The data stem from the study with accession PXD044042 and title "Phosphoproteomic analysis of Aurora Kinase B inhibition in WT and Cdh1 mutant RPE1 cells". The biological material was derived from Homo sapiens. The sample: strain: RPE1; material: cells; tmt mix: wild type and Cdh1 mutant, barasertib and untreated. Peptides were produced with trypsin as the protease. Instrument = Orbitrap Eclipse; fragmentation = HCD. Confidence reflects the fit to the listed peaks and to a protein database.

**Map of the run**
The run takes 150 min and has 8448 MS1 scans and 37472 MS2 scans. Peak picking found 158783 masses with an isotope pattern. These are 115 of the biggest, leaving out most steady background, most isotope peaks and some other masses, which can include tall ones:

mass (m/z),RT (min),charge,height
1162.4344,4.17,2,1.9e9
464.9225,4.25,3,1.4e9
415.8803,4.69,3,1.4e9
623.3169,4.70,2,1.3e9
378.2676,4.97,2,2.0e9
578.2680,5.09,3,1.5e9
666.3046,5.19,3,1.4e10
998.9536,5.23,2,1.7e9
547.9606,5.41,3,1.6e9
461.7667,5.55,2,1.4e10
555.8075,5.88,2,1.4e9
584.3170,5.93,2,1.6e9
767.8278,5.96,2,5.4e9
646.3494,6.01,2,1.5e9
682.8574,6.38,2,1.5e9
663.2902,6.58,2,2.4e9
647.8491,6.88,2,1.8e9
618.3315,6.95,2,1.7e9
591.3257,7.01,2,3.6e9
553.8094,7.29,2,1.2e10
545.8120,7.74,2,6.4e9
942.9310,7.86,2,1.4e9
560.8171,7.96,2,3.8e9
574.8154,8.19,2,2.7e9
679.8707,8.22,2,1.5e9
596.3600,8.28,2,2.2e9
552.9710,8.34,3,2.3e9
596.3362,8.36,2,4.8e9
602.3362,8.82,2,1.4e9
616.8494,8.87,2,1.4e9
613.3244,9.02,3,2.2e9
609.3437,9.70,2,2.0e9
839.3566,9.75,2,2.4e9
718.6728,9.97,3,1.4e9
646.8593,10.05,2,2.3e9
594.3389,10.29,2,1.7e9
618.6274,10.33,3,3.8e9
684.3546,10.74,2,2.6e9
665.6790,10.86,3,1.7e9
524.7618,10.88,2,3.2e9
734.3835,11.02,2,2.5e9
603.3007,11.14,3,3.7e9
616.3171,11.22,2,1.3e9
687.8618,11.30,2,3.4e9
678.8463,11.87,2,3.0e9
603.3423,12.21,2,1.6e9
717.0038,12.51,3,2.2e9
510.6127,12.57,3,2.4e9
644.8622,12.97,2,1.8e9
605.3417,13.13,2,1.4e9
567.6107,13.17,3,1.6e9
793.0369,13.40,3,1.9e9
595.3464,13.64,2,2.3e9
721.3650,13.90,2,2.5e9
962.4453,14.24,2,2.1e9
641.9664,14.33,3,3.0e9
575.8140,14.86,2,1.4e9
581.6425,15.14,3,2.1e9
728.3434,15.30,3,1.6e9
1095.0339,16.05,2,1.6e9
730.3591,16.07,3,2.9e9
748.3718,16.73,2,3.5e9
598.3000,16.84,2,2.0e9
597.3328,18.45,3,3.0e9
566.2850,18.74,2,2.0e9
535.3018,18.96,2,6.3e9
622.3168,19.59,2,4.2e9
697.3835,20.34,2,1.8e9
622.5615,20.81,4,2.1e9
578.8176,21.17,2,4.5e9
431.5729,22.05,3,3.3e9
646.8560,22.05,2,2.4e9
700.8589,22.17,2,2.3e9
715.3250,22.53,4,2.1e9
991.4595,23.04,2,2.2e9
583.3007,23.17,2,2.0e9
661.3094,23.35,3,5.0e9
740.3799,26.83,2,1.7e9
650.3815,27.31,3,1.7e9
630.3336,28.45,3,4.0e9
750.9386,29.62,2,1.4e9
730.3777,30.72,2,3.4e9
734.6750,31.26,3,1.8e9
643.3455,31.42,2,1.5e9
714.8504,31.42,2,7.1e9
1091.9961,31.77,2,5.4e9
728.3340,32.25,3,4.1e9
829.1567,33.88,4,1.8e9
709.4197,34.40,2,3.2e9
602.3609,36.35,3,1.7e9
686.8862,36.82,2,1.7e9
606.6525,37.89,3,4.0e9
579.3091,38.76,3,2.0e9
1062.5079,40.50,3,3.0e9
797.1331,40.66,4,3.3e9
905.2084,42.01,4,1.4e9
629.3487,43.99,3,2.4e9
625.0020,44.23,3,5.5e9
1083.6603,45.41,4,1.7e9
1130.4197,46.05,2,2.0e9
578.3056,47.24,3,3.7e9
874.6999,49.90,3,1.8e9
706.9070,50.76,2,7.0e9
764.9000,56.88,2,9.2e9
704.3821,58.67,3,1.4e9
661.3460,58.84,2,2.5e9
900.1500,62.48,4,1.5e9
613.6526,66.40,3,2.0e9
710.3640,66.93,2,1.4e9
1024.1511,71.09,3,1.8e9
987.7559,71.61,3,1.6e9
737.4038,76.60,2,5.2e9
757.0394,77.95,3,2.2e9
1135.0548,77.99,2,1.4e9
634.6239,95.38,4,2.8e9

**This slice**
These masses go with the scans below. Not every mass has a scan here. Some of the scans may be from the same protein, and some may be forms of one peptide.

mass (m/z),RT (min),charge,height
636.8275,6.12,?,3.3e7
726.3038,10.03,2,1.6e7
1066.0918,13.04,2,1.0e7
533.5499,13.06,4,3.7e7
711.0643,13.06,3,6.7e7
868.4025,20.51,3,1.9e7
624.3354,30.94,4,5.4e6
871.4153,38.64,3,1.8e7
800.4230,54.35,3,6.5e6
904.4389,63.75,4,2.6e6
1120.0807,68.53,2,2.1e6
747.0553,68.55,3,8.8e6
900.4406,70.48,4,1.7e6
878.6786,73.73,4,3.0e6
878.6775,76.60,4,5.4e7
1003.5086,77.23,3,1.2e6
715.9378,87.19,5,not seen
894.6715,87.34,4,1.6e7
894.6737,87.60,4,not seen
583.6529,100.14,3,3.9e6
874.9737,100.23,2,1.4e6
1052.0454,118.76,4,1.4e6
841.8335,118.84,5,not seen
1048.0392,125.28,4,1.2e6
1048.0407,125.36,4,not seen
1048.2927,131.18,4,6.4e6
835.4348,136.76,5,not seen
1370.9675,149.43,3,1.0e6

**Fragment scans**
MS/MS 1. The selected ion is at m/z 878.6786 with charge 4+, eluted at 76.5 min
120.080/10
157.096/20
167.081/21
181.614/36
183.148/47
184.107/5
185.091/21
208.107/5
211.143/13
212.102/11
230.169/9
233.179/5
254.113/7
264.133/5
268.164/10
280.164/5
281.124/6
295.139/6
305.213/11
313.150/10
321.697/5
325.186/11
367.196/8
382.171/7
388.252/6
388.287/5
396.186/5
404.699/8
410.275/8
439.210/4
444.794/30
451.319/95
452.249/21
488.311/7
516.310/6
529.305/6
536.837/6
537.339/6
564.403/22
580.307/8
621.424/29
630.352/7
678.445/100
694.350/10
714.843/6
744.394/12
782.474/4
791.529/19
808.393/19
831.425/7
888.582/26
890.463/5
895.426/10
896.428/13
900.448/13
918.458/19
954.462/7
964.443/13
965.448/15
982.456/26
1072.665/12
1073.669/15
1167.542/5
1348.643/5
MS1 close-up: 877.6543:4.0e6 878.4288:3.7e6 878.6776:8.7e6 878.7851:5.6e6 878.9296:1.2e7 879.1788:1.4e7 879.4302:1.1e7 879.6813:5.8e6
Leading candidate: (+304.21)-M(+15.99)QNNSSPSIS(+79.97)PNTSFTSDGSPSPLGGIK(+304.21) - 45% or (+304.21)-M(+15.99)QNNSSPSISPNTSFTSDGS(+79.97)PSPLGGIK(+304.21) - 15% or (+304.21)-M(+15.99)QNNSSPS(+79.97)ISPNTSFTSDGSPSPLGGIK(+304.21) - 15% or (+304.21)-M(+15.99)QNNSSPSISPNTS(+79.97)FTSDGSPSPLGGIK(+304.21) - 5%
The doubt is over which residue is modified.
Protein: 5'-3' exoribonuclease 2 (XRN2, Q9H0D6)
Fragments explained for the leading candidate: 451.319 (y1); 564.403 (y2); 621.424 (y3); 678.445 (y4); 791.529 (y5); 888.582 (y6); 444.794 (y6^2+); 488.311 (y7^2+); 1072.665 (y8); 536.837 (y8^2+); 452.249 (b1); 580.307 (b2); 694.350 (b3); 808.393 (b4); 895.426 (b5); 982.456 (b6); 516.310 (b2-CH4SO); 630.352 (b3-CH4SO); 744.394 (b4-CH4SO); 831.425 (b5-CH4SO); 918.458 (b6-CH4SO); 964.443 (b6-H2O); 1348.643 (b10-H3PO4); 954.462 (a6); 157.096 (SP-CO internal); 167.081 (SP-H2O internal); 183.148 (PL-CO internal); 184.107 (PN-CO internal); 185.091 (SP internal); 211.143 (PL internal); 212.102 (PN internal); 268.164 (PLG internal); 295.139 (PNT-H2O internal); 313.150 (PNT internal); 325.186 (PLGG internal); 120.080 (immonium F); 305.213 (tag ion); 537.339 (y8^2+ 13C); 965.448 (b6-H2O 13C); 1073.669 (y8 13C)

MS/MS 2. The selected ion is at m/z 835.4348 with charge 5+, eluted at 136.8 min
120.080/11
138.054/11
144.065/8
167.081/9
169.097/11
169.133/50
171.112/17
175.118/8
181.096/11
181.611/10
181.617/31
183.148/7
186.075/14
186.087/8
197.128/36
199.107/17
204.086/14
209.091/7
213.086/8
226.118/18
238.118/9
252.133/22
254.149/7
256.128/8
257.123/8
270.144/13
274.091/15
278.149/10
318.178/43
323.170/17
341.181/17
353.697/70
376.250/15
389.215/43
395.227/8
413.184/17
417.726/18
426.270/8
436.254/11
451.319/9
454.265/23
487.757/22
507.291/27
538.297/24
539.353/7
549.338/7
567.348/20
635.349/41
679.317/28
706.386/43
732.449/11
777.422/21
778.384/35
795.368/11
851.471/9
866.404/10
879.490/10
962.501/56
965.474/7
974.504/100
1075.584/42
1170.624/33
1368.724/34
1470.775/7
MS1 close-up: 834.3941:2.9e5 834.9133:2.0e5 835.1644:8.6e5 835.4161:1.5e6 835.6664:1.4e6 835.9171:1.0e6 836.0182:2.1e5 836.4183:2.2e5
Leading candidate: (+304.21)-AMQAAGQIPATALLPTMTPDGLAVT(+79.97)PTPVPVVGSQMTR - 30% or (+304.21)-AMQAAGQIPAT(+79.97)ALLPTMTPDGLAVTPTPVPVVGSQMTR - 25% or (+304.21)-AMQAAGQIPATALLPTMT(+79.97)PDGLAVTPTPVPVVGSQMTR - 25% or (+304.21)-AMQAAGQIPATALLPT(+79.97)MTPDGLAVTPTPVPVVGSQMTR - 5%
The doubt is over which residue is modified.
Protein: Splicing factor U2AF 65 kDa subunit (U2AF2, P26368)
Fragments explained for the leading candidate: 175.118 (y1); 679.317 (y6); 778.384 (y7); 974.504 (y9); 487.757 (y9^2+); 1170.624 (y11); 1368.724 (y13); 376.250 (b1); 507.291 (b2); 635.349 (b3); 706.386 (b4); 777.422 (b5); 962.501 (b7); 1075.584 (b8); 252.133 (PAT-H2O internal); 257.123 (AGQ internal); 270.144 (PAT internal); 341.181 (PATA internal); 395.227 (PTPV internal); 454.265 (PATAL internal); 549.338 (PVPVVG internal); 567.348 (PATALL internal)

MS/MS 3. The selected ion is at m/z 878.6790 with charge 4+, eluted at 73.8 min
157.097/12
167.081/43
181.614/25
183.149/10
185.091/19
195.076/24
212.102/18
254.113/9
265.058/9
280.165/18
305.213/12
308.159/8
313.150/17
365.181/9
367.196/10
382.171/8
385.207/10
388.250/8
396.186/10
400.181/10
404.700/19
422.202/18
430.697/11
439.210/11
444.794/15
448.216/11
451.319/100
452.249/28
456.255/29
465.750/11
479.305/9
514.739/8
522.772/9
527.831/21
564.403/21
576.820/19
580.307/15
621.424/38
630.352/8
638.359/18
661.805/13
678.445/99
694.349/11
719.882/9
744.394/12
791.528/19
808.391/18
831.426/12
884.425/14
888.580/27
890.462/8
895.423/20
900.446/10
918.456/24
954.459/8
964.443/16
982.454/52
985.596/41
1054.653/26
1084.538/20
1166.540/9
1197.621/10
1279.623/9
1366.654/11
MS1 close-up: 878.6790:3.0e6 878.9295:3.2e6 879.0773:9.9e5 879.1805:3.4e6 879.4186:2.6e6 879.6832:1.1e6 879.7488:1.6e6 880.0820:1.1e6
Leading candidate: (+304.21)-M(+15.99)QNNSSPSISPNTSFTSDGSPS(+79.97)PLGGIK(+304.21) - 99%
Protein: 5'-3' exoribonuclease 2 (XRN2, Q9H0D6)
Peaks accounted for: 451.319 (y1); 564.403 (y2); 621.424 (y3); 678.445 (y4); 791.528 (y5); 888.580 (y6); 444.794 (y6^2+); 576.820 (y8^2+); 452.249 (b1); 580.307 (b2); 694.349 (b3); 808.391 (b4); 895.423 (b5); 982.454 (b6); 1166.540 (b8); 1279.623 (b9); 1366.654 (b10); 479.305 (y7-H3PO4^2+); 1054.653 (y8-H3PO4); 527.831 (y8-H3PO4^2+); 630.352 (b3-CH4SO); 744.394 (b4-CH4SO); 831.426 (b5-CH4SO); 918.456 (b6-CH4SO); 964.443 (b6-H2O); 954.459 (a6); 157.097 (SP-CO internal); 167.081 (SP-H2O internal); 185.091 (SP internal); 212.102 (PN internal); 265.058 (PS(+79.97) internal); 313.150 (PNT internal); 385.207 (SPSI internal); 400.181 (SPNT internal); 305.213 (tag ion)

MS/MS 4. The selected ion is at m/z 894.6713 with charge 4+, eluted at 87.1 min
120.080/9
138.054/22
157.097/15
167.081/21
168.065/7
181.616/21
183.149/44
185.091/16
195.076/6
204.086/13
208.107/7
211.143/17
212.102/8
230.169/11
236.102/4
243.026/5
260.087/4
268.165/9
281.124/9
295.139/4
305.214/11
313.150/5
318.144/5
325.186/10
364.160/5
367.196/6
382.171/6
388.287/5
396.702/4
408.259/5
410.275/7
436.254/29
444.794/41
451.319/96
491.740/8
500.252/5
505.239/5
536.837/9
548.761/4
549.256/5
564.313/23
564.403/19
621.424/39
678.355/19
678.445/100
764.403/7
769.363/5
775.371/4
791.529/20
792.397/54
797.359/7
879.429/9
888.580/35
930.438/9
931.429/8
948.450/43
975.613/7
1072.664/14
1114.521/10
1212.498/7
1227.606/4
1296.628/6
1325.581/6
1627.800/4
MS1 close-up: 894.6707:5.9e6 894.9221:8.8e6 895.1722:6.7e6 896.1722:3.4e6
Leading candidate: (+304.21)-MQNNSS(+79.97)PS(+79.97)ISPNTSFTSDGSPSPLGGIK(+304.21) - 40% or (+304.21)-MQNNSS(+79.97)PSIS(+79.97)PNTSFTSDGSPSPLGGIK(+304.21) - 30% or (+304.21)-MQNNSS(+79.97)PSISPNTSFTSDGS(+79.97)PSPLGGIK(+304.21) - 10% or (+304.21)-MQNNSS(+79.97)PSISPNTS(+79.97)FTSDGSPSPLGGIK(+304.21) - 5%
The doubt is over which residue is modified.
Protein: 5'-3' exoribonuclease 2 (XRN2, Q9H0D6)
Fragments explained for the leading candidate: 451.319 (y1); 564.403 (y2); 621.424 (y3); 678.445 (y4); 791.529 (y5); 888.580 (y6); 444.794 (y6^2+); 975.613 (y7); 1072.664 (y8); 536.837 (y8^2+); 436.254 (b1); 564.313 (b2); 678.355 (b3); 792.397 (b4); 879.429 (b5); 775.371 (b4-NH3); 948.450 (b6-H3PO4); 1212.498 (b8-H3PO4); 1325.581 (b9-H3PO4); 408.259 (a1); 764.403 (a4); 157.097 (SP-CO internal); 167.081 (SP-H2O internal); 183.149 (PL-CO internal); 185.091 (SP internal); 211.143 (PL internal); 212.102 (PN internal); 260.087 (SDG internal); 268.165 (PLG internal); 295.139 (PNT-H2O internal); 313.150 (PNT internal); 325.186 (PLGG internal); 120.080 (immonium F); 305.214 (tag ion)

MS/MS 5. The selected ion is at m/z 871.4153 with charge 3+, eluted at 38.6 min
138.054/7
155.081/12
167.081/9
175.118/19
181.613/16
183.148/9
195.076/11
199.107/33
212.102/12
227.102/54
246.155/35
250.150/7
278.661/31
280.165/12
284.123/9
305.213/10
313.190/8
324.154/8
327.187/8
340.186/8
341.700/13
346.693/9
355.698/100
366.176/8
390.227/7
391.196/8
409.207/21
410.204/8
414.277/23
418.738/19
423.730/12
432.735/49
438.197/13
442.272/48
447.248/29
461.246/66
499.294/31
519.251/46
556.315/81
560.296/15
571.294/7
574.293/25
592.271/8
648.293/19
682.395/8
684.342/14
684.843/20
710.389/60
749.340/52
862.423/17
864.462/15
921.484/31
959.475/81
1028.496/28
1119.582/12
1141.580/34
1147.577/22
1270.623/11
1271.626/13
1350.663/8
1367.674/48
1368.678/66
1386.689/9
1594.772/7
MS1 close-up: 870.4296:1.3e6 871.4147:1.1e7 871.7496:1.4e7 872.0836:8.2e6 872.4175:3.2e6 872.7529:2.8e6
Leading candidate: (+304.21)-HGGPGPGGPEPELS(+79.97)PITEGSEAR - 99%
Protein: RelA-associated inhibitor (PPP1R13L, Q8WUF5)
Peaks accounted for: 175.118 (y1); 246.155 (y2); 519.251 (y5); 648.293 (y6); 749.340 (y7); 862.423 (y8); 959.475 (y9); 442.272 (b1); 499.294 (b2); 250.150 (b2^2+); 556.315 (b3); 278.661 (b3^2+); 327.187 (b4^2+); 710.389 (b5); 355.698 (b5^2+); 864.462 (b7); 432.735 (b7^2+); 921.484 (b8); 461.246 (b8^2+); 1147.577 (b10); 574.293 (b10^2+); 1028.496 (y10-H3PO4); 1141.580 (y11-H3PO4); 571.294 (y11-H3PO4^2+); 1270.623 (y12-H3PO4); 1367.674 (y13-H3PO4); 684.342 (y13-H3PO4^2+); 346.693 (b5-H2O^2+); 423.730 (b7-H2O^2+); 414.277 (a1); 682.395 (a5); 1119.582 (a10); 155.081 (GP internal); 199.107 (PE-CO internal); 212.102 (GGP internal); 227.102 (PE internal); 284.123 (GPE internal); 324.154 (PEP internal); 340.186 (PEL internal); 366.176 (PGPGG internal); 438.197 (PGGPE internal); 305.213 (tag ion); 684.843 (y13-H3PO4^2+ 13C); 1271.626 (y12-H3PO4 13C); 1368.678 (y13-H3PO4 13C)

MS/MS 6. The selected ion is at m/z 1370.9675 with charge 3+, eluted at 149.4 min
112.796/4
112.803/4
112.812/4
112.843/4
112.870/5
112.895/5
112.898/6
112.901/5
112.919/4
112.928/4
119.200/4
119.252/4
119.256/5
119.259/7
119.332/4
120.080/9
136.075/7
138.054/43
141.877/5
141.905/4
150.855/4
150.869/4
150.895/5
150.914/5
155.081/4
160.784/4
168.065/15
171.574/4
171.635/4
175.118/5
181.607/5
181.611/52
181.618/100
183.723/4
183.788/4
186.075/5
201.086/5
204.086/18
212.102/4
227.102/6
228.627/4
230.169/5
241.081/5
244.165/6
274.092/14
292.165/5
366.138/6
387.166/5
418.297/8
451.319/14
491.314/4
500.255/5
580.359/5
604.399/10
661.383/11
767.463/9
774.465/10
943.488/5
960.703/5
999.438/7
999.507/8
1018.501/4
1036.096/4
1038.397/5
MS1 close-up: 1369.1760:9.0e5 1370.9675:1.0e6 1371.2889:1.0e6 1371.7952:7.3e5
Leading candidate: no confident match

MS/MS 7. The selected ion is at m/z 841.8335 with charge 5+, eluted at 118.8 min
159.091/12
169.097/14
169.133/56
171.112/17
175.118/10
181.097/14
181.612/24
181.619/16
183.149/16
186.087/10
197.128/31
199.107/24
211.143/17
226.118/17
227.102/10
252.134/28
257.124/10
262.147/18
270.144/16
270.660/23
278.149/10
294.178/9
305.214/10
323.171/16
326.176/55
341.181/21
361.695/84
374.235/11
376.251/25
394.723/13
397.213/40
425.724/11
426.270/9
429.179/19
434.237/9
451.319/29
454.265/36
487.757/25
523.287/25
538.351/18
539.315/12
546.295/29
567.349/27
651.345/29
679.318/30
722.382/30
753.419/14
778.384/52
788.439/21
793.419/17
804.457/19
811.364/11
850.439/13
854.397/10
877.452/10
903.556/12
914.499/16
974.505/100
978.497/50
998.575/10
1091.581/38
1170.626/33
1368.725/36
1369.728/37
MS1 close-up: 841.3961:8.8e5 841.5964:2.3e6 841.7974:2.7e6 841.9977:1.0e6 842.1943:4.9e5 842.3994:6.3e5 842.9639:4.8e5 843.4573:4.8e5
Leading candidate: (+304.21)-AM(+15.99)QAAGQIPATALLPTM(+15.99)T(+79.97)PDGLAVTPTPVPVVGSQMTR - 30% or (+304.21)-AM(+15.99)QAAGQIPATALLPTM(+15.99)TPDGLAVT(+79.97)PTPVPVVGSQMTR - 25% or (+304.21)-AM(+15.99)QAAGQIPAT(+79.97)ALLPTM(+15.99)TPDGLAVTPTPVPVVGSQMTR - 25% or (+304.21)-AM(+15.99)QAAGQIPATALLPT(+79.97)M(+15.99)TPDGLAVTPTPVPVVGSQMTR - 5%
The doubt is over which residue is modified.
Protein: Splicing factor U2AF 65 kDa subunit (U2AF2, P26368)
Fragments explained for the leading candidate: 175.118 (y1); 679.318 (y6); 778.384 (y7); 877.452 (y8); 974.505 (y9); 487.757 (y9^2+); 1170.626 (y11); 1368.725 (y13); 376.251 (b1); 523.287 (b2); 651.345 (b3); 722.382 (b4); 793.419 (b5); 850.439 (b6); 978.497 (b7); 1091.581 (b8); 914.499 (b7-CH4SO); 252.134 (PAT-H2O internal); 257.124 (AGQ internal); 270.144 (PAT internal); 294.178 (PVP internal); 341.181 (PATA internal); 454.265 (PATAL internal); 567.349 (PATALL internal); 305.214 (tag ion); 1369.728 (y13 13C)

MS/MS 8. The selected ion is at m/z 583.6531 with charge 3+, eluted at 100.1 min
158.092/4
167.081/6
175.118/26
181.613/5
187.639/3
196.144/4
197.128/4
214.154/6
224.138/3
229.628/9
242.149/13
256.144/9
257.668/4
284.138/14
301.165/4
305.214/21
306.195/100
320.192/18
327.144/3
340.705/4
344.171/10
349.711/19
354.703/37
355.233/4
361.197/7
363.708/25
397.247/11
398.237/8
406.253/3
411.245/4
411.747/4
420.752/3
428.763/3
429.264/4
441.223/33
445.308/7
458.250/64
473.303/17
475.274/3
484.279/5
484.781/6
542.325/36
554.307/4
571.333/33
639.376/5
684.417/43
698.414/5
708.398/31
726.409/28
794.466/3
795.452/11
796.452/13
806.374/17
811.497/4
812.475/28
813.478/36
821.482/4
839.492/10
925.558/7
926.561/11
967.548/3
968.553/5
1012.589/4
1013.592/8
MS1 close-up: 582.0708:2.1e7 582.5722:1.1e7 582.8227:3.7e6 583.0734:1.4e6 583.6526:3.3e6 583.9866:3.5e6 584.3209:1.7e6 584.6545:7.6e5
Leading candidate: (+304.21)-PAS(+79.97)PSLQLLPWR - 99%
Protein: RelA-associated inhibitor (PPP1R13L, Q8WUF5)
Peaks accounted for: 175.118 (y1); 361.197 (y2); 458.250 (y3); 229.628 (y3^2+); 571.333 (y4); 684.417 (y5); 812.475 (y6); 925.558 (y7); 1012.589 (y8); 473.303 (b2); 158.092 (y1-NH3); 344.171 (y2-NH3); 441.223 (y3-NH3); 554.307 (y4-NH3); 795.452 (y6-NH3); 542.325 (b3-H3PO4); 639.376 (b4-H3PO4); 726.409 (b5-H3PO4); 806.374 (b5-H2O); 839.492 (b6-H3PO4); 967.548 (b7-H3PO4); 445.308 (a2); 214.154 (LQ-CO internal); 242.149 (LQ internal); 256.144 (PW-CO internal); 284.138 (PW internal); 355.233 (LQL internal); 305.214 (tag ion)

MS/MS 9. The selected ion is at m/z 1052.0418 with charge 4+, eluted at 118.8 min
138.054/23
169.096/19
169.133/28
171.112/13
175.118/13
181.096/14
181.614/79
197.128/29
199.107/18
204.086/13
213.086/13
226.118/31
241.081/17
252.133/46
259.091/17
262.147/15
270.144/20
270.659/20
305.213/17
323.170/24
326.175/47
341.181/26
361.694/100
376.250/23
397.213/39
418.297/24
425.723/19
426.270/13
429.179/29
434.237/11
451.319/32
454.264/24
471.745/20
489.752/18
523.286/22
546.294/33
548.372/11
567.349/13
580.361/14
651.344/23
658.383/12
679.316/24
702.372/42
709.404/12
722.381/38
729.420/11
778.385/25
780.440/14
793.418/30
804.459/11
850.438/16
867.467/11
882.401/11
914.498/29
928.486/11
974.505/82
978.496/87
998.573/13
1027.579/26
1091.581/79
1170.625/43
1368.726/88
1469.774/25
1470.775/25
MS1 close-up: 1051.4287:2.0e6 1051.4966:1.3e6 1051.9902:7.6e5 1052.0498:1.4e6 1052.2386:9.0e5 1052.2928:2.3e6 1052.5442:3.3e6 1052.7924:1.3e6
Leading candidate: (+304.21)-AM(+15.99)QAAGQIPATALLPTM(+15.99)T(+79.97)PDGLAVTPTPVPVVGSQMTR - 40% or (+304.21)-AM(+15.99)QAAGQIPAT(+79.97)ALLPTM(+15.99)TPDGLAVTPTPVPVVGSQMTR - 35% or (+304.21)-AM(+15.99)QAAGQIPATALLPT(+79.97)M(+15.99)TPDGLAVTPTPVPVVGSQMTR - 10%
The doubt is over which residue is modified.
Protein: Splicing factor U2AF 65 kDa subunit (U2AF2, P26368)
Fragments explained for the leading candidate: 175.118 (y1); 679.316 (y6); 778.385 (y7); 974.505 (y9); 1170.625 (y11); 1368.726 (y13); 1469.774 (y14); 376.250 (b1); 523.286 (b2); 651.344 (b3); 722.381 (b4); 793.418 (b5); 850.438 (b6); 978.496 (b7); 1091.581 (b8); 658.383 (b4-CH4SO); 729.420 (b5-CH4SO); 914.498 (b7-CH4SO); 1027.579 (b8-CH4SO); 252.133 (PAT-H2O internal); 270.144 (PAT internal); 341.181 (PATA internal); 454.264 (PATAL internal); 567.349 (PATALL internal); 305.213 (tag ion); 1470.775 (y14 13C)

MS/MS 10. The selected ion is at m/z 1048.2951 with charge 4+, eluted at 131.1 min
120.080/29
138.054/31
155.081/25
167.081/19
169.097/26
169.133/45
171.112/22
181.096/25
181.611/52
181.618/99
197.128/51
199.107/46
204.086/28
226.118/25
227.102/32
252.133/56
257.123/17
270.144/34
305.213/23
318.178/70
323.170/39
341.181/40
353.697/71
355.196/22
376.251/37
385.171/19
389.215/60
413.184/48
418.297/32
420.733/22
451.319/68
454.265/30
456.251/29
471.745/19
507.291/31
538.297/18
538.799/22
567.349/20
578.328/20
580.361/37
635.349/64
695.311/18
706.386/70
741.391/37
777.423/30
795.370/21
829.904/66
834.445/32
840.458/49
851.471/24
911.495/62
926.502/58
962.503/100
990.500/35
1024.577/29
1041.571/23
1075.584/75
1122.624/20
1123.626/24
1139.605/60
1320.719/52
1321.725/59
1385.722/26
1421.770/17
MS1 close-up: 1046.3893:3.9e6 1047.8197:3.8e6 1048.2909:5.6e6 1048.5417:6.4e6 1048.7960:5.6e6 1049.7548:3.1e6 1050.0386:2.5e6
Leading candidate: (+304.21)-AMQAAGQIPATALLPTMTPDGLAVTPT(+79.97)PVPVVGSQM(+15.99)TR isolated at M+1 - 25% or (+304.21)-AMQAAGQIPATALLPTMT(+79.97)PDGLAVTPTPVPVVGSQM(+15.99)TR isolated at M+1 - 20% or (+304.21)-AMQAAGQIPAT(+79.97)ALLPTMTPDGLAVTPTPVPVVGSQM(+15.99)TR isolated at M+1 - 20% or (+304.21)-AMQAAGQIPATALLPTMTPDGLAVT(+79.97)PTPVPVVGSQM(+15.99)TR isolated at M+1 - 20%
The doubt is over which residue is modified.
Protein: Splicing factor U2AF 65 kDa subunit (U2AF2, P26368)
Fragments explained for the leading candidate: 695.311 (y6); 990.500 (y9); 376.251 (b1); 507.291 (b2); 635.349 (b3); 706.386 (b4); 777.423 (b5); 834.445 (b6); 962.503 (b7); 1075.584 (b8); 926.502 (y9-CH4SO); 1122.624 (y11-CH4SO); 305.213 (tag ion); 1123.626 (y11-CH4SO 13C)

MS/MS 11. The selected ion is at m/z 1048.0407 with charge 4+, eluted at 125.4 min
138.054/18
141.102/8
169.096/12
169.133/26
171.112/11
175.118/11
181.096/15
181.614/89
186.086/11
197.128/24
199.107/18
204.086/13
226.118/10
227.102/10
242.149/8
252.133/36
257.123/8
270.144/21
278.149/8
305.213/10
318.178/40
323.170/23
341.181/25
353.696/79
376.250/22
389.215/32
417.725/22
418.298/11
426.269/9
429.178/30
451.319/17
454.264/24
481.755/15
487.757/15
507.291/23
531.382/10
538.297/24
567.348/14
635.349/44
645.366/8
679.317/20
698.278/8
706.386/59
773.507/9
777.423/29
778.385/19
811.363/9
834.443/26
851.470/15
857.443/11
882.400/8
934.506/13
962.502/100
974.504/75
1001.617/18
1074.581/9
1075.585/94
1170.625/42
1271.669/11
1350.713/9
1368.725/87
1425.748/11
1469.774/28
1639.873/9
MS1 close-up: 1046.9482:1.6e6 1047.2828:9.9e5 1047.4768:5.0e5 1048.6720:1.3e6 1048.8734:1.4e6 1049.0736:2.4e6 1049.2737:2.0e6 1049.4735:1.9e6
Leading candidate: (+304.21)-AMQAAGQIPAT(+79.97)ALLPTM(+15.99)TPDGLAVTPTPVPVVGSQMTR - 40% or (+304.21)-AMQAAGQIPATALLPTM(+15.99)T(+79.97)PDGLAVTPTPVPVVGSQMTR - 40% or (+304.21)-AMQAAGQIPATALLPT(+79.97)M(+15.99)TPDGLAVTPTPVPVVGSQMTR - 10%
The doubt is over which residue is modified.
Protein: Splicing factor U2AF 65 kDa subunit (U2AF2, P26368)
Fragments explained for the leading candidate: 175.118 (y1); 679.317 (y6); 778.385 (y7); 974.504 (y9); 487.757 (y9^2+); 1170.625 (y11); 1271.669 (y12); 1368.725 (y13); 1469.774 (y14); 1639.873 (y16); 376.250 (b1); 507.291 (b2); 635.349 (b3); 706.386 (b4); 777.423 (b5); 834.443 (b6); 962.502 (b7); 1075.585 (b8); 1350.713 (y13-H2O); 934.506 (a7); 141.102 (PA-CO internal); 169.096 (PA internal); 169.133 (PV-CO internal); 171.112 (GL internal); 181.096 (PT-H2O internal); 186.086 (GQ internal); 197.128 (PV internal); 199.107 (PT internal); 242.149 (QI internal); 257.123 (AGQ internal); 305.213 (tag ion)

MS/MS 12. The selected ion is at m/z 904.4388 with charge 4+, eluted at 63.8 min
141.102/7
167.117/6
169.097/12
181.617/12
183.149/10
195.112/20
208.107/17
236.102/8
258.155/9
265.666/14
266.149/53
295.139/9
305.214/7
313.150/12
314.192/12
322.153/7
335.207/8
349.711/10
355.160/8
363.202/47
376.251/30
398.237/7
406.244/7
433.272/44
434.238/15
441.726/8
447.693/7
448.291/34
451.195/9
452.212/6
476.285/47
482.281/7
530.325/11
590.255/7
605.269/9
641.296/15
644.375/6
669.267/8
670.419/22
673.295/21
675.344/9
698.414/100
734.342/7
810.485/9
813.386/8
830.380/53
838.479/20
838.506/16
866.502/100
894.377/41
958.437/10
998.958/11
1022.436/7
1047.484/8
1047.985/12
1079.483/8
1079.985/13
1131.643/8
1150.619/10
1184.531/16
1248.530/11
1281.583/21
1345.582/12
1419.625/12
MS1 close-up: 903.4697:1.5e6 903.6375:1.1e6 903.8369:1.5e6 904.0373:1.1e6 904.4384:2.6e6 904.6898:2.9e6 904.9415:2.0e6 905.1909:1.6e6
Leading candidate: (+304.21)-AGPPAPAPPAPIPPPAPSQSS(+79.97)PPEQPQSMEM(+15.99)R - 55% or (+304.21)-AGPPAPAPPAPIPPPAPSQS(+79.97)SPPEQPQSMEM(+15.99)R - 15% or (+304.21)-AGPPAPAPPAPIPPPAPS(+79.97)QSSPPEQPQSMEM(+15.99)R - 15%
The doubt is over which residue is modified.
Protein: RelA-associated inhibitor (PPP1R13L, Q8WUF5)
Fragments explained for the leading candidate: 322.153 (y2); 451.195 (y3); 669.267 (y5); 894.377 (y7); 447.693 (y7^2+); 1022.436 (y8); 1248.530 (y10); 1345.582 (y11); 673.295 (y11^2+); 376.251 (b1); 433.272 (b2); 530.325 (b3); 698.414 (b5); 866.502 (b7); 1131.643 (b10); 258.155 (y2-CH4SO); 605.269 (y5-CH4SO); 830.380 (y7-CH4SO); 958.437 (y8-CH4SO); 1184.531 (y10-CH4SO); 1281.583 (y11-CH4SO); 641.296 (y11-CH4SO^2+); 670.419 (a5); 838.506 (a7); 266.149 (PPA internal); 295.139 (PSQ-H2O internal); 313.150 (PSQ internal); 355.160 (PEQ internal); 363.202 (PPAP internal); 434.238 (PPAPA internal); 452.212 (PPEQ internal); 476.285 (PPAPI internal); 305.214 (tag ion)

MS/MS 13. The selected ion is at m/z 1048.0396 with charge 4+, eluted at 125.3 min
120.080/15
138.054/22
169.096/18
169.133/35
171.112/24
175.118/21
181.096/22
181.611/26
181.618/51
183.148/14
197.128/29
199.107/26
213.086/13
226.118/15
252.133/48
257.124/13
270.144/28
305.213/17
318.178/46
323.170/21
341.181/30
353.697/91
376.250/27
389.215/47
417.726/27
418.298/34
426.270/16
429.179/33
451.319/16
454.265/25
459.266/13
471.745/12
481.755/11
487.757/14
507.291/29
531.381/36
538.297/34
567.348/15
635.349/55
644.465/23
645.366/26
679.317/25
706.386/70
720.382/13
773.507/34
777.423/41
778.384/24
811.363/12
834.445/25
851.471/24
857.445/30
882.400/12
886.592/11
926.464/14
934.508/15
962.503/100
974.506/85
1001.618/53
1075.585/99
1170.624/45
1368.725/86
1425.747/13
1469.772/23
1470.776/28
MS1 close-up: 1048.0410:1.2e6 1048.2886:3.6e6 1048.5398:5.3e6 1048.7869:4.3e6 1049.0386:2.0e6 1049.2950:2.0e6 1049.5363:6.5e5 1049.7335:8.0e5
Leading candidate: (+304.21)-AMQAAGQIPATALLPTM(+15.99)T(+79.97)PDGLAVTPTPVPVVGSQMTR - 40% or (+304.21)-AMQAAGQIPAT(+79.97)ALLPTM(+15.99)TPDGLAVTPTPVPVVGSQMTR - 35% or (+304.21)-AMQAAGQIPATALLPT(+79.97)M(+15.99)TPDGLAVTPTPVPVVGSQMTR - 10% or (+304.21)-AMQAAGQIPATALLPTM(+15.99)TPDGLAVT(+79.97)PTPVPVVGSQMTR - 5%
The doubt is over which residue is modified.
Protein: Splicing factor U2AF 65 kDa subunit (U2AF2, P26368)
Fragments explained for the leading candidate: 175.118 (y1); 679.317 (y6); 778.384 (y7); 974.506 (y9); 487.757 (y9^2+); 1170.624 (y11); 1368.725 (y13); 1469.772 (y14); 376.250 (b1); 507.291 (b2); 635.349 (b3); 706.386 (b4); 777.423 (b5); 834.445 (b6); 962.503 (b7); 1075.585 (b8); 934.508 (a7); 252.133 (PAT-H2O internal); 257.124 (AGQ internal); 270.144 (PAT internal); 341.181 (PATA internal); 454.265 (PATAL internal); 567.348 (PATALL internal); 305.213 (tag ion); 1470.776 (y14 13C)

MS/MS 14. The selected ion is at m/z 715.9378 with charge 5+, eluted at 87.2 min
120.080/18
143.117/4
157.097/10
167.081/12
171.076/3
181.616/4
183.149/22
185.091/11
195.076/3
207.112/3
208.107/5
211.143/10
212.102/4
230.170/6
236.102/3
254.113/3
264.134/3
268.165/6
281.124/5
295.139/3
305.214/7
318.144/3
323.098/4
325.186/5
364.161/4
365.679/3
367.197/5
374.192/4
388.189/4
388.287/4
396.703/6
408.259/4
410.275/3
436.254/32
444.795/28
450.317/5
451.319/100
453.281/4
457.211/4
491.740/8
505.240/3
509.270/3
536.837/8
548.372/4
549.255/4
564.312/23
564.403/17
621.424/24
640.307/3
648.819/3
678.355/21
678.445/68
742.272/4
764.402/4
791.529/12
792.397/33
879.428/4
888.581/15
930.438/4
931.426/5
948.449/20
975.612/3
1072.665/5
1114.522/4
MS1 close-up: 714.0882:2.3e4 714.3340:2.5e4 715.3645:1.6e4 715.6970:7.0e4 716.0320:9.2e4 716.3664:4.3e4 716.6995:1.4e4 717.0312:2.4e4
Leading candidate: (+304.21)-MQNNSS(+79.97)PSIS(+79.97)PNTSFTSDGSPSPLGGIK(+304.21) - 40% or (+304.21)-MQNNSS(+79.97)PSISPNTSFTSDGS(+79.97)PSPLGGIK(+304.21) - 15% or (+304.21)-MQNNSS(+79.97)PS(+79.97)ISPNTSFTSDGSPSPLGGIK(+304.21) - 10% or (+304.21)-MQNNSS(+79.97)PSISPNTS(+79.97)FTSDGSPSPLGGIK(+304.21) - 5%
The doubt is over which residue is modified.
Protein: 5'-3' exoribonuclease 2 (XRN2, Q9H0D6), if the peptide is right
Fragments explained for the leading candidate: 451.319 (y1); 564.403 (y2); 621.424 (y3); 678.445 (y4); 791.529 (y5); 888.581 (y6); 444.795 (y6^2+); 975.612 (y7); 1072.665 (y8); 536.837 (y8^2+); 436.254 (b1); 564.312 (b2); 678.355 (b3); 792.397 (b4); 879.428 (b5); 948.449 (b6-H3PO4); 408.259 (a1); 764.402 (a4); 157.097 (PS-CO internal); 167.081 (PS-H2O internal); 183.149 (PL-CO internal); 185.091 (PS internal); 211.143 (PL internal); 212.102 (PN internal); 268.165 (PLG internal); 325.186 (PLGG internal); 509.270 (PSPLGG internal); 120.080 (immonium F); 305.214 (tag ion)

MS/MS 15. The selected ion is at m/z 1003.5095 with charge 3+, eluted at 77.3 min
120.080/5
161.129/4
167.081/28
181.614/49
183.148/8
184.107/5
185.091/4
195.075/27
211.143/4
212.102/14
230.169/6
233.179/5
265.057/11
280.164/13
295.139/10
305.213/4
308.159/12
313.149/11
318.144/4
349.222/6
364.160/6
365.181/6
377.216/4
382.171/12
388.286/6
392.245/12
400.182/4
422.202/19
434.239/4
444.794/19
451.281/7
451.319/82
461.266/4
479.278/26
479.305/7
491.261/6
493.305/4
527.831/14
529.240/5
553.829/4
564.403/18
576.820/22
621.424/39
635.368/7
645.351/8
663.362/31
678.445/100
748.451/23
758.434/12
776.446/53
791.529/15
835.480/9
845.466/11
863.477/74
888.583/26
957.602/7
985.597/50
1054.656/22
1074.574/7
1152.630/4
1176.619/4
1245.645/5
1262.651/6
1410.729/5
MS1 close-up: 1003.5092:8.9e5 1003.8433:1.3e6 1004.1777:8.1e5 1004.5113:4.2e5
Relative to scan 3, the neutral mass is about 503.18 Da lighter. Shared peaks include that scan's y1, y2, y3, y4, y5, y6, y6^2+ and y8^2+. Shifted by that mass: that scan's b5 to 392.245 (b1 here), b6 to 479.278 (b2 here), b8 to 663.362 (b4 here), b9 to 776.446 (b5 here), b10 to 863.477 (b6 here).
Leading candidate: (+304.21)-SSPSISPNTSFTSDGSPS(+79.97)PLGGIK(+304.21) - 99%
Protein: 5'-3' exoribonuclease 2 (XRN2, Q9H0D6)
Peaks accounted for: 451.319 (y1); 564.403 (y2); 621.424 (y3); 678.445 (y4); 791.529 (y5); 888.583 (y6); 444.794 (y6^2+); 1152.630 (y8); 576.820 (y8^2+); 392.245 (b1); 479.278 (b2); 663.362 (b4); 776.446 (b5); 863.477 (b6); 1074.574 (b8); 1262.651 (b10); 957.602 (y7-H3PO4); 479.305 (y7-H3PO4^2+); 1054.656 (y8-H3PO4); 527.831 (y8-H3PO4^2+); 461.266 (b2-H2O); 645.351 (b4-H2O); 758.434 (b5-H2O); 845.466 (b6-H2O); 451.281 (a2); 635.368 (a4); 748.451 (a5); 835.480 (a6); 167.081 (SP-H2O internal); 183.148 (PL-CO internal); 184.107 (PN-CO internal); 185.091 (SP internal); 211.143 (PL internal); 212.102 (PN internal); 265.057 (PS(+79.97) internal); 295.139 (PNT-H2O internal); 313.149 (PNT internal); 400.182 (SPNT internal); 120.080 (immonium F); 305.213 (tag ion)

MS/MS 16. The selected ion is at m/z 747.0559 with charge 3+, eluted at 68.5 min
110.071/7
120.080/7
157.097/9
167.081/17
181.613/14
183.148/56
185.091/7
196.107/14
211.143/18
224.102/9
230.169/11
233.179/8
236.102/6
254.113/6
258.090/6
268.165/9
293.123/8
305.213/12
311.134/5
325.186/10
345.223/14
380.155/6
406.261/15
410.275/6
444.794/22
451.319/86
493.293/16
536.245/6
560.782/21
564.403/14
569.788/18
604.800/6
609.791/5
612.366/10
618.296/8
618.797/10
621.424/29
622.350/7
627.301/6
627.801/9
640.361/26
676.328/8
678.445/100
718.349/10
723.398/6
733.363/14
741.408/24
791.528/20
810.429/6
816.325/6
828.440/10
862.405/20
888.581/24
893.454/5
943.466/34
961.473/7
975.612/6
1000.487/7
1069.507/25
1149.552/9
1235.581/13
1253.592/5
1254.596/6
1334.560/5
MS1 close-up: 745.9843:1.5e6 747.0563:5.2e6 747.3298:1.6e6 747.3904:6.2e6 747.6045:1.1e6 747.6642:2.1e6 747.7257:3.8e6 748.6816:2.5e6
Relative to scan 15, this peptide measures about 769.36 Da lighter. The peaks in common include scan 15's y1, y2, y3, y4, y5, y6 and y6^2+. Shifted by that mass: scan 15's b10 to 493.293 (b2 here).
Leading candidate: (+304.21)-TSFTSDGS(+79.97)PSPLGGIK(+304.21) - 95%
Protein: 5'-3' exoribonuclease 2 (XRN2, Q9H0D6)
Peaks accounted for: 451.319 (y1); 564.403 (y2); 621.424 (y3); 678.445 (y4); 791.528 (y5); 888.581 (y6); 444.794 (y6^2+); 975.612 (y7); 406.261 (b1); 493.293 (b2); 640.361 (b3); 741.408 (b4); 828.440 (b5); 943.466 (b6); 1000.487 (b7); 622.350 (b3-H2O); 723.398 (b4-H2O); 810.429 (b5-H2O); 1069.507 (b8-H3PO4); 1253.592 (b10-H3PO4); 612.366 (a3); 157.097 (PS-CO internal); 167.081 (PS-H2O internal); 183.148 (PL-CO internal); 185.091 (PS internal); 211.143 (PL internal); 268.165 (PLG internal); 325.186 (PLGG internal); 120.080 (immonium F); 305.213 (tag ion); 1254.596 (b10-H3PO4 13C)

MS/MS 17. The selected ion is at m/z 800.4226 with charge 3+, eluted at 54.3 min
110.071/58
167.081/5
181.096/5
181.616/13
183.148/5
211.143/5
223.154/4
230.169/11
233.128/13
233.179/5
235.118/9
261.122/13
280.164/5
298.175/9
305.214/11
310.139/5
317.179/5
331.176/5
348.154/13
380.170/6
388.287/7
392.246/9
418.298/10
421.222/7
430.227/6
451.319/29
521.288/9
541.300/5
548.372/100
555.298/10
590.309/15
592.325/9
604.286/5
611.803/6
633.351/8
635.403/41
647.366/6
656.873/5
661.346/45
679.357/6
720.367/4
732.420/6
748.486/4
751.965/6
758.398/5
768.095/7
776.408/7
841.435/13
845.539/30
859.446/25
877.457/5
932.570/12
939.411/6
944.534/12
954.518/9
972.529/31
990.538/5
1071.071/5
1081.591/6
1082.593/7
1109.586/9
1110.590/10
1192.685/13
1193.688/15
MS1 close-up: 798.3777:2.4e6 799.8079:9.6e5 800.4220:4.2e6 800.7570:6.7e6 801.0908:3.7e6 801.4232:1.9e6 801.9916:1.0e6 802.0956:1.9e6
Leading candidate: (+304.21)-SES(+79.97)APTLHPYSPLSPK(+304.21) - 90% or (+304.21)-SESAPT(+79.97)LHPYSPLSPK(+304.21) - 10%
The doubt is over which residue is modified.
Protein: RelA-associated inhibitor (PPP1R13L, Q8WUF5)
Fragments explained for the leading candidate: 451.319 (y1); 548.372 (y2); 635.403 (y3); 748.486 (y4); 845.539 (y5); 932.570 (y6); 1192.685 (y8); 392.246 (b1); 521.288 (b2); 604.286 (b8^2+); 590.309 (b3-H3PO4); 661.346 (b4-H3PO4); 758.398 (b5-H3PO4); 859.446 (b6-H3PO4); 939.411 (b6-H2O); 972.529 (b7-H3PO4); 1109.586 (b8-H3PO4); 555.298 (b8-H3PO4^2+); 877.457 (b14-H3PO4^2+); 183.148 (PL-CO internal); 211.143 (PL internal); 233.128 (PY-CO internal); 235.118 (HP internal); 261.122 (PY internal); 280.164 (SPL-H2O internal); 298.175 (SPL internal); 348.154 (PYS internal); 110.071 (immonium H); 305.214 (tag ion); 1110.590 (b8-H3PO4 13C); 1193.688 (y8 13C)

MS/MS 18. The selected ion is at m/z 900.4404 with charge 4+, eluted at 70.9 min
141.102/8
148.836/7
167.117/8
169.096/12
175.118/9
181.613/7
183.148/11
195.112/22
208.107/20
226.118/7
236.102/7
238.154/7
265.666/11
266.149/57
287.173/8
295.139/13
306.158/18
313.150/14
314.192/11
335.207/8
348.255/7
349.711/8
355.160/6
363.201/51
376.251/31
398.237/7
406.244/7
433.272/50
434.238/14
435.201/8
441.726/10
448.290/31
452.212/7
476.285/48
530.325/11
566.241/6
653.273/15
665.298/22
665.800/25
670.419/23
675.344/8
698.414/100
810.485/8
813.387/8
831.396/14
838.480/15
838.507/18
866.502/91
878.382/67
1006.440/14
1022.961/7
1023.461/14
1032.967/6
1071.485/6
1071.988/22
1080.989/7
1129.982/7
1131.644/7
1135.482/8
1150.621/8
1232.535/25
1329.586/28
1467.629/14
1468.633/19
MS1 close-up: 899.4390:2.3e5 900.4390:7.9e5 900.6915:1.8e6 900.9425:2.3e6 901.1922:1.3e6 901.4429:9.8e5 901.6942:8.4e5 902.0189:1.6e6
Leading candidate: (+304.21)-AGPPAPAPPAPIPPPAPSQSS(+79.97)PPEQPQSMEMR - 65% or (+304.21)-AGPPAPAPPAPIPPPAPSQS(+79.97)SPPEQPQSMEMR - 15% or (+304.21)-AGPPAPAPPAPIPPPAPS(+79.97)QSSPPEQPQSMEMR - 15%
The doubt is over which residue is modified.
Protein: RelA-associated inhibitor (PPP1R13L, Q8WUF5)
Fragments explained for the leading candidate: 175.118 (y1); 306.158 (y2); 435.201 (y3); 566.241 (y4); 653.273 (y5); 878.382 (y7); 1006.440 (y8); 1135.482 (y9); 1232.535 (y10); 1329.586 (y11); 665.298 (y11^2+); 376.251 (b1); 433.272 (b2); 530.325 (b3); 698.414 (b5); 866.502 (b7); 1131.644 (b10); 348.255 (a1); 670.419 (a5); 838.507 (a7); 141.102 (PA-CO internal); 167.117 (PP-CO internal); 169.096 (PA internal); 195.112 (PP internal); 226.118 (QP internal); 266.149 (PPA internal); 295.139 (PSQ-H2O internal); 313.150 (PSQ internal); 355.160 (PEQ internal); 363.201 (PPAP internal); 434.238 (PPAPA internal); 452.212 (PPEQ internal); 476.285 (PPAPI internal); 665.800 (y11^2+ 13C)

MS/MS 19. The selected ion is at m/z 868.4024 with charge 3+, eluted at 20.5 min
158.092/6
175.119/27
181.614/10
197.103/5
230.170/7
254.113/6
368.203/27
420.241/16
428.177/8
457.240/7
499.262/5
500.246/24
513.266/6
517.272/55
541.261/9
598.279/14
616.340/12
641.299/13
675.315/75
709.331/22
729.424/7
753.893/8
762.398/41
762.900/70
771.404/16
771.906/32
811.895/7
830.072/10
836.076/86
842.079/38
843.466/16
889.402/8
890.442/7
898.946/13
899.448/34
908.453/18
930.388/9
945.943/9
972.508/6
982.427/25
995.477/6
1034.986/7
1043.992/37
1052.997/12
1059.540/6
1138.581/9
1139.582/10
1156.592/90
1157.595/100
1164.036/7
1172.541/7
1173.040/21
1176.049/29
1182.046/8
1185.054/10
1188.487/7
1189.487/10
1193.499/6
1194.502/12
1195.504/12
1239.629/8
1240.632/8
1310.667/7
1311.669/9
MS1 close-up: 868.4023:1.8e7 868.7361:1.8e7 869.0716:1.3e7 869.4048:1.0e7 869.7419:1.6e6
Leading candidate: (+304.21)-DSSDSADGRAT(+79.97)PSENLVPSSAR - 99%
Protein: Cleavage and polyadenylation specificity factor subunit 7 (CPSF7, Q8N684)
Peaks accounted for: 175.119 (y1); 517.272 (y5); 616.340 (y6); 729.424 (y7); 843.466 (y8); 972.508 (y9); 1059.540 (y10); 1156.592 (y11); 420.241 (b1); 709.331 (b4); 982.427 (b7); 598.279 (b9^2+); 158.092 (y1-NH3); 499.262 (y5-H2O); 500.246 (y5-NH3); 1138.581 (y11-H2O); 1239.629 (y12-H3PO4); 1310.667 (y13-H3PO4); 762.398 (y15-H3PO4^2+); 898.946 (y18-H3PO4^2+); 675.315 (b11-H3PO4^2+); 428.177 (PSEN internal); 541.261 (PSENL internal); 762.900 (y15-H3PO4^2+ 13C); 1139.582 (y11-H2O 13C); 1157.595 (y11 13C); 1240.632 (y12-H3PO4 13C); 1311.669 (y13-H3PO4 13C)

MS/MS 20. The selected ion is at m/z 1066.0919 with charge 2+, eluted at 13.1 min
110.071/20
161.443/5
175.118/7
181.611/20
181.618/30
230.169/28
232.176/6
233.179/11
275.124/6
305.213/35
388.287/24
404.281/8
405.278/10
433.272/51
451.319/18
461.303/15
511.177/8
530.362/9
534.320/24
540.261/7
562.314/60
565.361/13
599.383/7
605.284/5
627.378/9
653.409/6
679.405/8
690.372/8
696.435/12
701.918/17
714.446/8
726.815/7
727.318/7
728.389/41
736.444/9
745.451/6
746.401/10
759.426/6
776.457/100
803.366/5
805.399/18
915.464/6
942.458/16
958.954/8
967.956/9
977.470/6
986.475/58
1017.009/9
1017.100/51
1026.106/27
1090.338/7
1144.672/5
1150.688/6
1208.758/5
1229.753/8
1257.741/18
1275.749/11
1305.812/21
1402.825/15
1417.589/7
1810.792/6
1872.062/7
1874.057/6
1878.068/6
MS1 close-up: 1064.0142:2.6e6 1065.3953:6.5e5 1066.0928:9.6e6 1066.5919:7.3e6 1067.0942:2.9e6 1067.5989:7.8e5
Leading candidate: (+304.21)-QEPS(+79.97)PK(+304.21)PNNK(+304.21) - 99%
Protein: Cleavage and polyadenylation specificity factor subunit 7 (CPSF7, Q8N684)
Peaks accounted for: 451.319 (y1); 565.361 (y2); 679.405 (y3); 776.457 (y4); 1208.758 (y5); 1305.812 (y6); 653.409 (y6^2+); 433.272 (b1); 562.314 (b2); 759.426 (y4-NH3); 736.444 (y8-H3PO4^2+); 728.389 (b4-H3PO4); 1257.741 (b6-H3PO4); 405.278 (a1); 534.320 (a2); 1017.100 (precursor-H3PO4^2+); 530.362 (PK(+304.21) internal); 305.213 (tag ion)

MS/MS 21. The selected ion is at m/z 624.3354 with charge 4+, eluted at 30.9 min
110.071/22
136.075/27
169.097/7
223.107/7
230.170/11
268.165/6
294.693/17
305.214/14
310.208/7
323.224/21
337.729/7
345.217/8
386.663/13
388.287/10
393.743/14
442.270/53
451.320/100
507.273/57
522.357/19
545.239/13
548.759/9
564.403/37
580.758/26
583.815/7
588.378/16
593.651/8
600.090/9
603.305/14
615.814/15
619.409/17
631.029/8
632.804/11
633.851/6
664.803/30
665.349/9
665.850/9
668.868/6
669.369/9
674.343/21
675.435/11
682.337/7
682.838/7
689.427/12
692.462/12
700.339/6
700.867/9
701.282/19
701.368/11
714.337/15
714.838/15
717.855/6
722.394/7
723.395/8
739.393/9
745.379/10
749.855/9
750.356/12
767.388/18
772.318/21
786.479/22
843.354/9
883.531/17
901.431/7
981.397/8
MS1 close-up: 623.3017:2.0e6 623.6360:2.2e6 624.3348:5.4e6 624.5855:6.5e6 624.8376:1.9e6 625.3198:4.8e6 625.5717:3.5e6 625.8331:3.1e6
Leading candidate: (+304.21)-RGS(+79.97)M(+15.99)EQAPAVALPPTHK(+304.21) - 99%
Protein: RelA-associated inhibitor (PPP1R13L, Q8WUF5)
Peaks accounted for: 451.320 (y1); 588.378 (y2); 294.693 (y2^2+); 689.427 (y3); 345.217 (y3^2+); 786.479 (y4); 393.743 (y4^2+); 883.531 (y5); 442.270 (y5^2+); 545.239 (b6^2+); 580.758 (b7^2+); 664.803 (b9^2+); 714.337 (b10^2+); 749.855 (b11^2+); 615.814 (b9-H3PO4^2+); 665.349 (b10-H3PO4^2+); 700.867 (b11-H3PO4^2+); 169.097 (AP internal); 268.165 (PAV internal); 110.071 (immonium H); 305.214 (tag ion); 665.850 (b10-H3PO4^2+ 13C); 701.368 (b11-H3PO4^2+ 13C); 714.838 (b10^2+ 13C); 750.356 (b11^2+ 13C)

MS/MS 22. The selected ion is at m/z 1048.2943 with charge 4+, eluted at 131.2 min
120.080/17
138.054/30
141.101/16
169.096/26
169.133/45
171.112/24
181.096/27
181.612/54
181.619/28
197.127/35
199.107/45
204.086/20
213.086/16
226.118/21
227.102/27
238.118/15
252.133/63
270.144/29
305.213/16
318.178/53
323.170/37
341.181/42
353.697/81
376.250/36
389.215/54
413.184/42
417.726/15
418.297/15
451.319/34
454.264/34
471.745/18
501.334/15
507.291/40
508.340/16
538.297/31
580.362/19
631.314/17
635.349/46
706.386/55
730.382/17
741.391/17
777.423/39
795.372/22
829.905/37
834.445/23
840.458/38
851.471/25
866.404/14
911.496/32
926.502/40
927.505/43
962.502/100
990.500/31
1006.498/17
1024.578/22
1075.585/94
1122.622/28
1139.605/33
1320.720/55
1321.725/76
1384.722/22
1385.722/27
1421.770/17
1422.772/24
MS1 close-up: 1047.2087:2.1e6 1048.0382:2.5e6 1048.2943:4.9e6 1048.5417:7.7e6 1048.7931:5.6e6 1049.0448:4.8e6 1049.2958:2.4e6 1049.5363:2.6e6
Leading candidate: (+304.21)-AMQAAGQIPATALLPTMT(+79.97)PDGLAVTPTPVPVVGSQM(+15.99)TR isolated at M+1 - 30% or (+304.21)-AMQAAGQIPAT(+79.97)ALLPTMTPDGLAVTPTPVPVVGSQM(+15.99)TR isolated at M+1 - 25% or (+304.21)-AMQAAGQIPATALLPTMTPDGLAVT(+79.97)PTPVPVVGSQM(+15.99)TR isolated at M+1 - 25% or (+304.21)-AMQAAGQIPATALLPT(+79.97)MTPDGLAVTPTPVPVVGSQM(+15.99)TR isolated at M+1 - 5%
The doubt is over which residue is modified.
Protein: Splicing factor U2AF 65 kDa subunit (U2AF2, P26368)
Fragments explained for the leading candidate: 990.500 (y9); 1384.722 (y13); 376.250 (b1); 507.291 (b2); 635.349 (b3); 706.386 (b4); 777.423 (b5); 834.445 (b6); 962.502 (b7); 1075.585 (b8); 631.314 (y6-CH4SO); 730.382 (y7-CH4SO); 926.502 (y9-CH4SO); 1122.622 (y11-CH4SO); 1320.720 (y13-CH4SO); 1421.770 (y14-CH4SO); 252.133 (PAT-H2O internal); 270.144 (PAT internal); 341.181 (PATA internal); 454.264 (PATAL internal); 305.213 (tag ion); 927.505 (y9-CH4SO 13C); 1321.725 (y13-CH4SO 13C); 1385.722 (y13 13C); 1422.772 (y14-CH4SO 13C)

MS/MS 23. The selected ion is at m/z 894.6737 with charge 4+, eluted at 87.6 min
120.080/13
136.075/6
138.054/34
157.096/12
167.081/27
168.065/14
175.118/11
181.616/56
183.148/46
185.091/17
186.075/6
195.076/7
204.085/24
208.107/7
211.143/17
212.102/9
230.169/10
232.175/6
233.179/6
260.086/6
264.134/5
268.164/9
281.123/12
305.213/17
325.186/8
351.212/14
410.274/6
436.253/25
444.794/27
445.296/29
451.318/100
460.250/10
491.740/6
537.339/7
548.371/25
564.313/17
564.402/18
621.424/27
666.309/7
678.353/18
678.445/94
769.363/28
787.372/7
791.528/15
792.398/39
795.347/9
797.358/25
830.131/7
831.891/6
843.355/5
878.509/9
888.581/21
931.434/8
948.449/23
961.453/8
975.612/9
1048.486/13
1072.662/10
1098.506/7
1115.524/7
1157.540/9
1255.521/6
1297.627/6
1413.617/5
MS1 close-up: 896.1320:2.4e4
Leading candidate: (+304.21)-MQNNSS(+79.97)PSIS(+79.97)PNTSFTSDGSPSPLGGIK(+304.21) - 30% or (+304.21)-MQNNSS(+79.97)PSISPNTSFTSDGS(+79.97)PSPLGGIK(+304.21) - 10% or (+304.21)-MQNNSS(+79.97)PS(+79.97)ISPNTSFTSDGSPSPLGGIK(+304.21) - 10% or (+304.21)-MQNNS(+79.97)SPSIS(+79.97)PNTSFTSDGSPSPLGGIK(+304.21) - 5%
The doubt is over which residue is modified.
Protein: 5'-3' exoribonuclease 2 (XRN2, Q9H0D6), if the peptide is right
Fragments explained for the leading candidate: 451.318 (y1); 564.402 (y2); 621.424 (y3); 678.445 (y4); 791.528 (y5); 888.581 (y6); 444.794 (y6^2+); 975.612 (y7); 1072.662 (y8); 436.253 (b1); 564.313 (b2); 678.353 (b3); 792.398 (b4); 948.449 (b6-H3PO4); 157.096 (PS-CO internal); 167.081 (PS-H2O internal); 183.148 (PL-CO internal); 185.091 (PS internal); 211.143 (PL internal); 212.102 (PN internal); 260.086 (SDG internal); 268.164 (PLG internal); 325.186 (PLGG internal); 120.080 (immonium F); 305.213 (tag ion); 445.296 (y6^2+ 13C)

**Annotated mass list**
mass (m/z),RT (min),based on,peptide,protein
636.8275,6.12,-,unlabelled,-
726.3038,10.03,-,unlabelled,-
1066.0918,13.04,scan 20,(+304.21)-QEPS(+79.97)PK(+304.21)PNNK(+304.21),CPSF7
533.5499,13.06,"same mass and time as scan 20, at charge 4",(+304.21)-QEPS(+79.97)PK(+304.21)PNNK(+304.21),CPSF7
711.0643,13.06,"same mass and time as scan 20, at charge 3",(+304.21)-QEPS(+79.97)PK(+304.21)PNNK(+304.21),CPSF7
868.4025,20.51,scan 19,(+304.21)-DSSDSADGRAT(+79.97)PSENLVPSSAR,CPSF7
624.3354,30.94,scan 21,(+304.21)-RGS(+79.97)M(+15.99)EQAPAVALPPTHK(+304.21),PPP1R13L
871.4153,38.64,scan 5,(+304.21)-HGGPGPGGPEPELS(+79.97)PITEGSEAR,PPP1R13L
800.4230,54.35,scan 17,(+304.21)-SES(+79.97)APTLHPYSPLSPK(+304.21) (site uncertain),PPP1R13L
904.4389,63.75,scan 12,(+304.21)-AGPPAPAPPAPIPPPAPSQSS(+79.97)PPEQPQSMEM(+15.99)R (site uncertain),PPP1R13L
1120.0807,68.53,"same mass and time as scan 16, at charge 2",(+304.21)-TSFTSDGS(+79.97)PSPLGGIK(+304.21),XRN2
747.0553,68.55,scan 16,(+304.21)-TSFTSDGS(+79.97)PSPLGGIK(+304.21),XRN2
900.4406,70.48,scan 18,(+304.21)-AGPPAPAPPAPIPPPAPSQSS(+79.97)PPEQPQSMEMR (site uncertain),PPP1R13L
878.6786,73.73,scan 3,(+304.21)-M(+15.99)QNNSSPSISPNTSFTSDGSPS(+79.97)PLGGIK(+304.21),XRN2
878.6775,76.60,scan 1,(+304.21)-M(+15.99)QNNSSPSIS(+79.97)PNTSFTSDGSPSPLGGIK(+304.21) (site uncertain),XRN2
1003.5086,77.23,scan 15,(+304.21)-SSPSISPNTSFTSDGSPS(+79.97)PLGGIK(+304.21),XRN2
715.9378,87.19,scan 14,(+304.21)-MQNNSS(+79.97)PSIS(+79.97)PNTSFTSDGSPSPLGGIK(+304.21) (only a guess),"XRN2, if the peptide is right"
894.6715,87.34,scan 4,(+304.21)-MQNNSS(+79.97)PS(+79.97)ISPNTSFTSDGSPSPLGGIK(+304.21) (site uncertain),XRN2
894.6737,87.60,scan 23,(+304.21)-MQNNSS(+79.97)PSIS(+79.97)PNTSFTSDGSPSPLGGIK(+304.21) (only a guess),"XRN2, if the peptide is right"
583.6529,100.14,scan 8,(+304.21)-PAS(+79.97)PSLQLLPWR,PPP1R13L
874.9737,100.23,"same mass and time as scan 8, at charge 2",(+304.21)-PAS(+79.97)PSLQLLPWR,PPP1R13L
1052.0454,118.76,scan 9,(+304.21)-AM(+15.99)QAAGQIPATALLPTM(+15.99)T(+79.97)PDGLAVTPTPVPVVGSQMTR (site uncertain),U2AF2
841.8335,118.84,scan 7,(+304.21)-AM(+15.99)QAAGQIPATALLPTM(+15.99)T(+79.97)PDGLAVTPTPVPVVGSQMTR (site uncertain),U2AF2
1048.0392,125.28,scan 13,(+304.21)-AMQAAGQIPATALLPTM(+15.99)T(+79.97)PDGLAVTPTPVPVVGSQMTR (site uncertain),U2AF2
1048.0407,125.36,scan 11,(+304.21)-AMQAAGQIPAT(+79.97)ALLPTM(+15.99)TPDGLAVTPTPVPVVGSQMTR (site uncertain),U2AF2
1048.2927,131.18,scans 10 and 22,(+304.21)-AMQAAGQIPATALLPTMT(+79.97)PDGLAVTPTPVPVVGSQM(+15.99)TR isolated at M+1 (site uncertain),U2AF2
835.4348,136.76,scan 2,(+304.21)-AMQAAGQIPATALLPTMTPDGLAVT(+79.97)PTPVPVVGSQMTR (site uncertain),U2AF2
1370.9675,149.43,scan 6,unlabelled,-

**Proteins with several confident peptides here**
- Scans 1, 3, 4, 15 and 16: 3 peptides of 5'-3' exoribonuclease 2 (XRN2, Q9H0D6). These scans cover residues 466-493 of its 950 residues. Scans 14 and 23 may belong here too.
- Scans 5, 8, 12, 17, 18 and 21: 5 peptides of RelA-associated inhibitor (PPP1R13L, Q8WUF5). These scans cover residues 100-115, 278-289, 524-540 and 554-608 of its 828 residues.
- Scans 19 and 20: 2 peptides of Cleavage and polyadenylation specificity factor subunit 7 (CPSF7, Q8N684). These scans cover residues 57-66 and 193-214 of its 471 residues.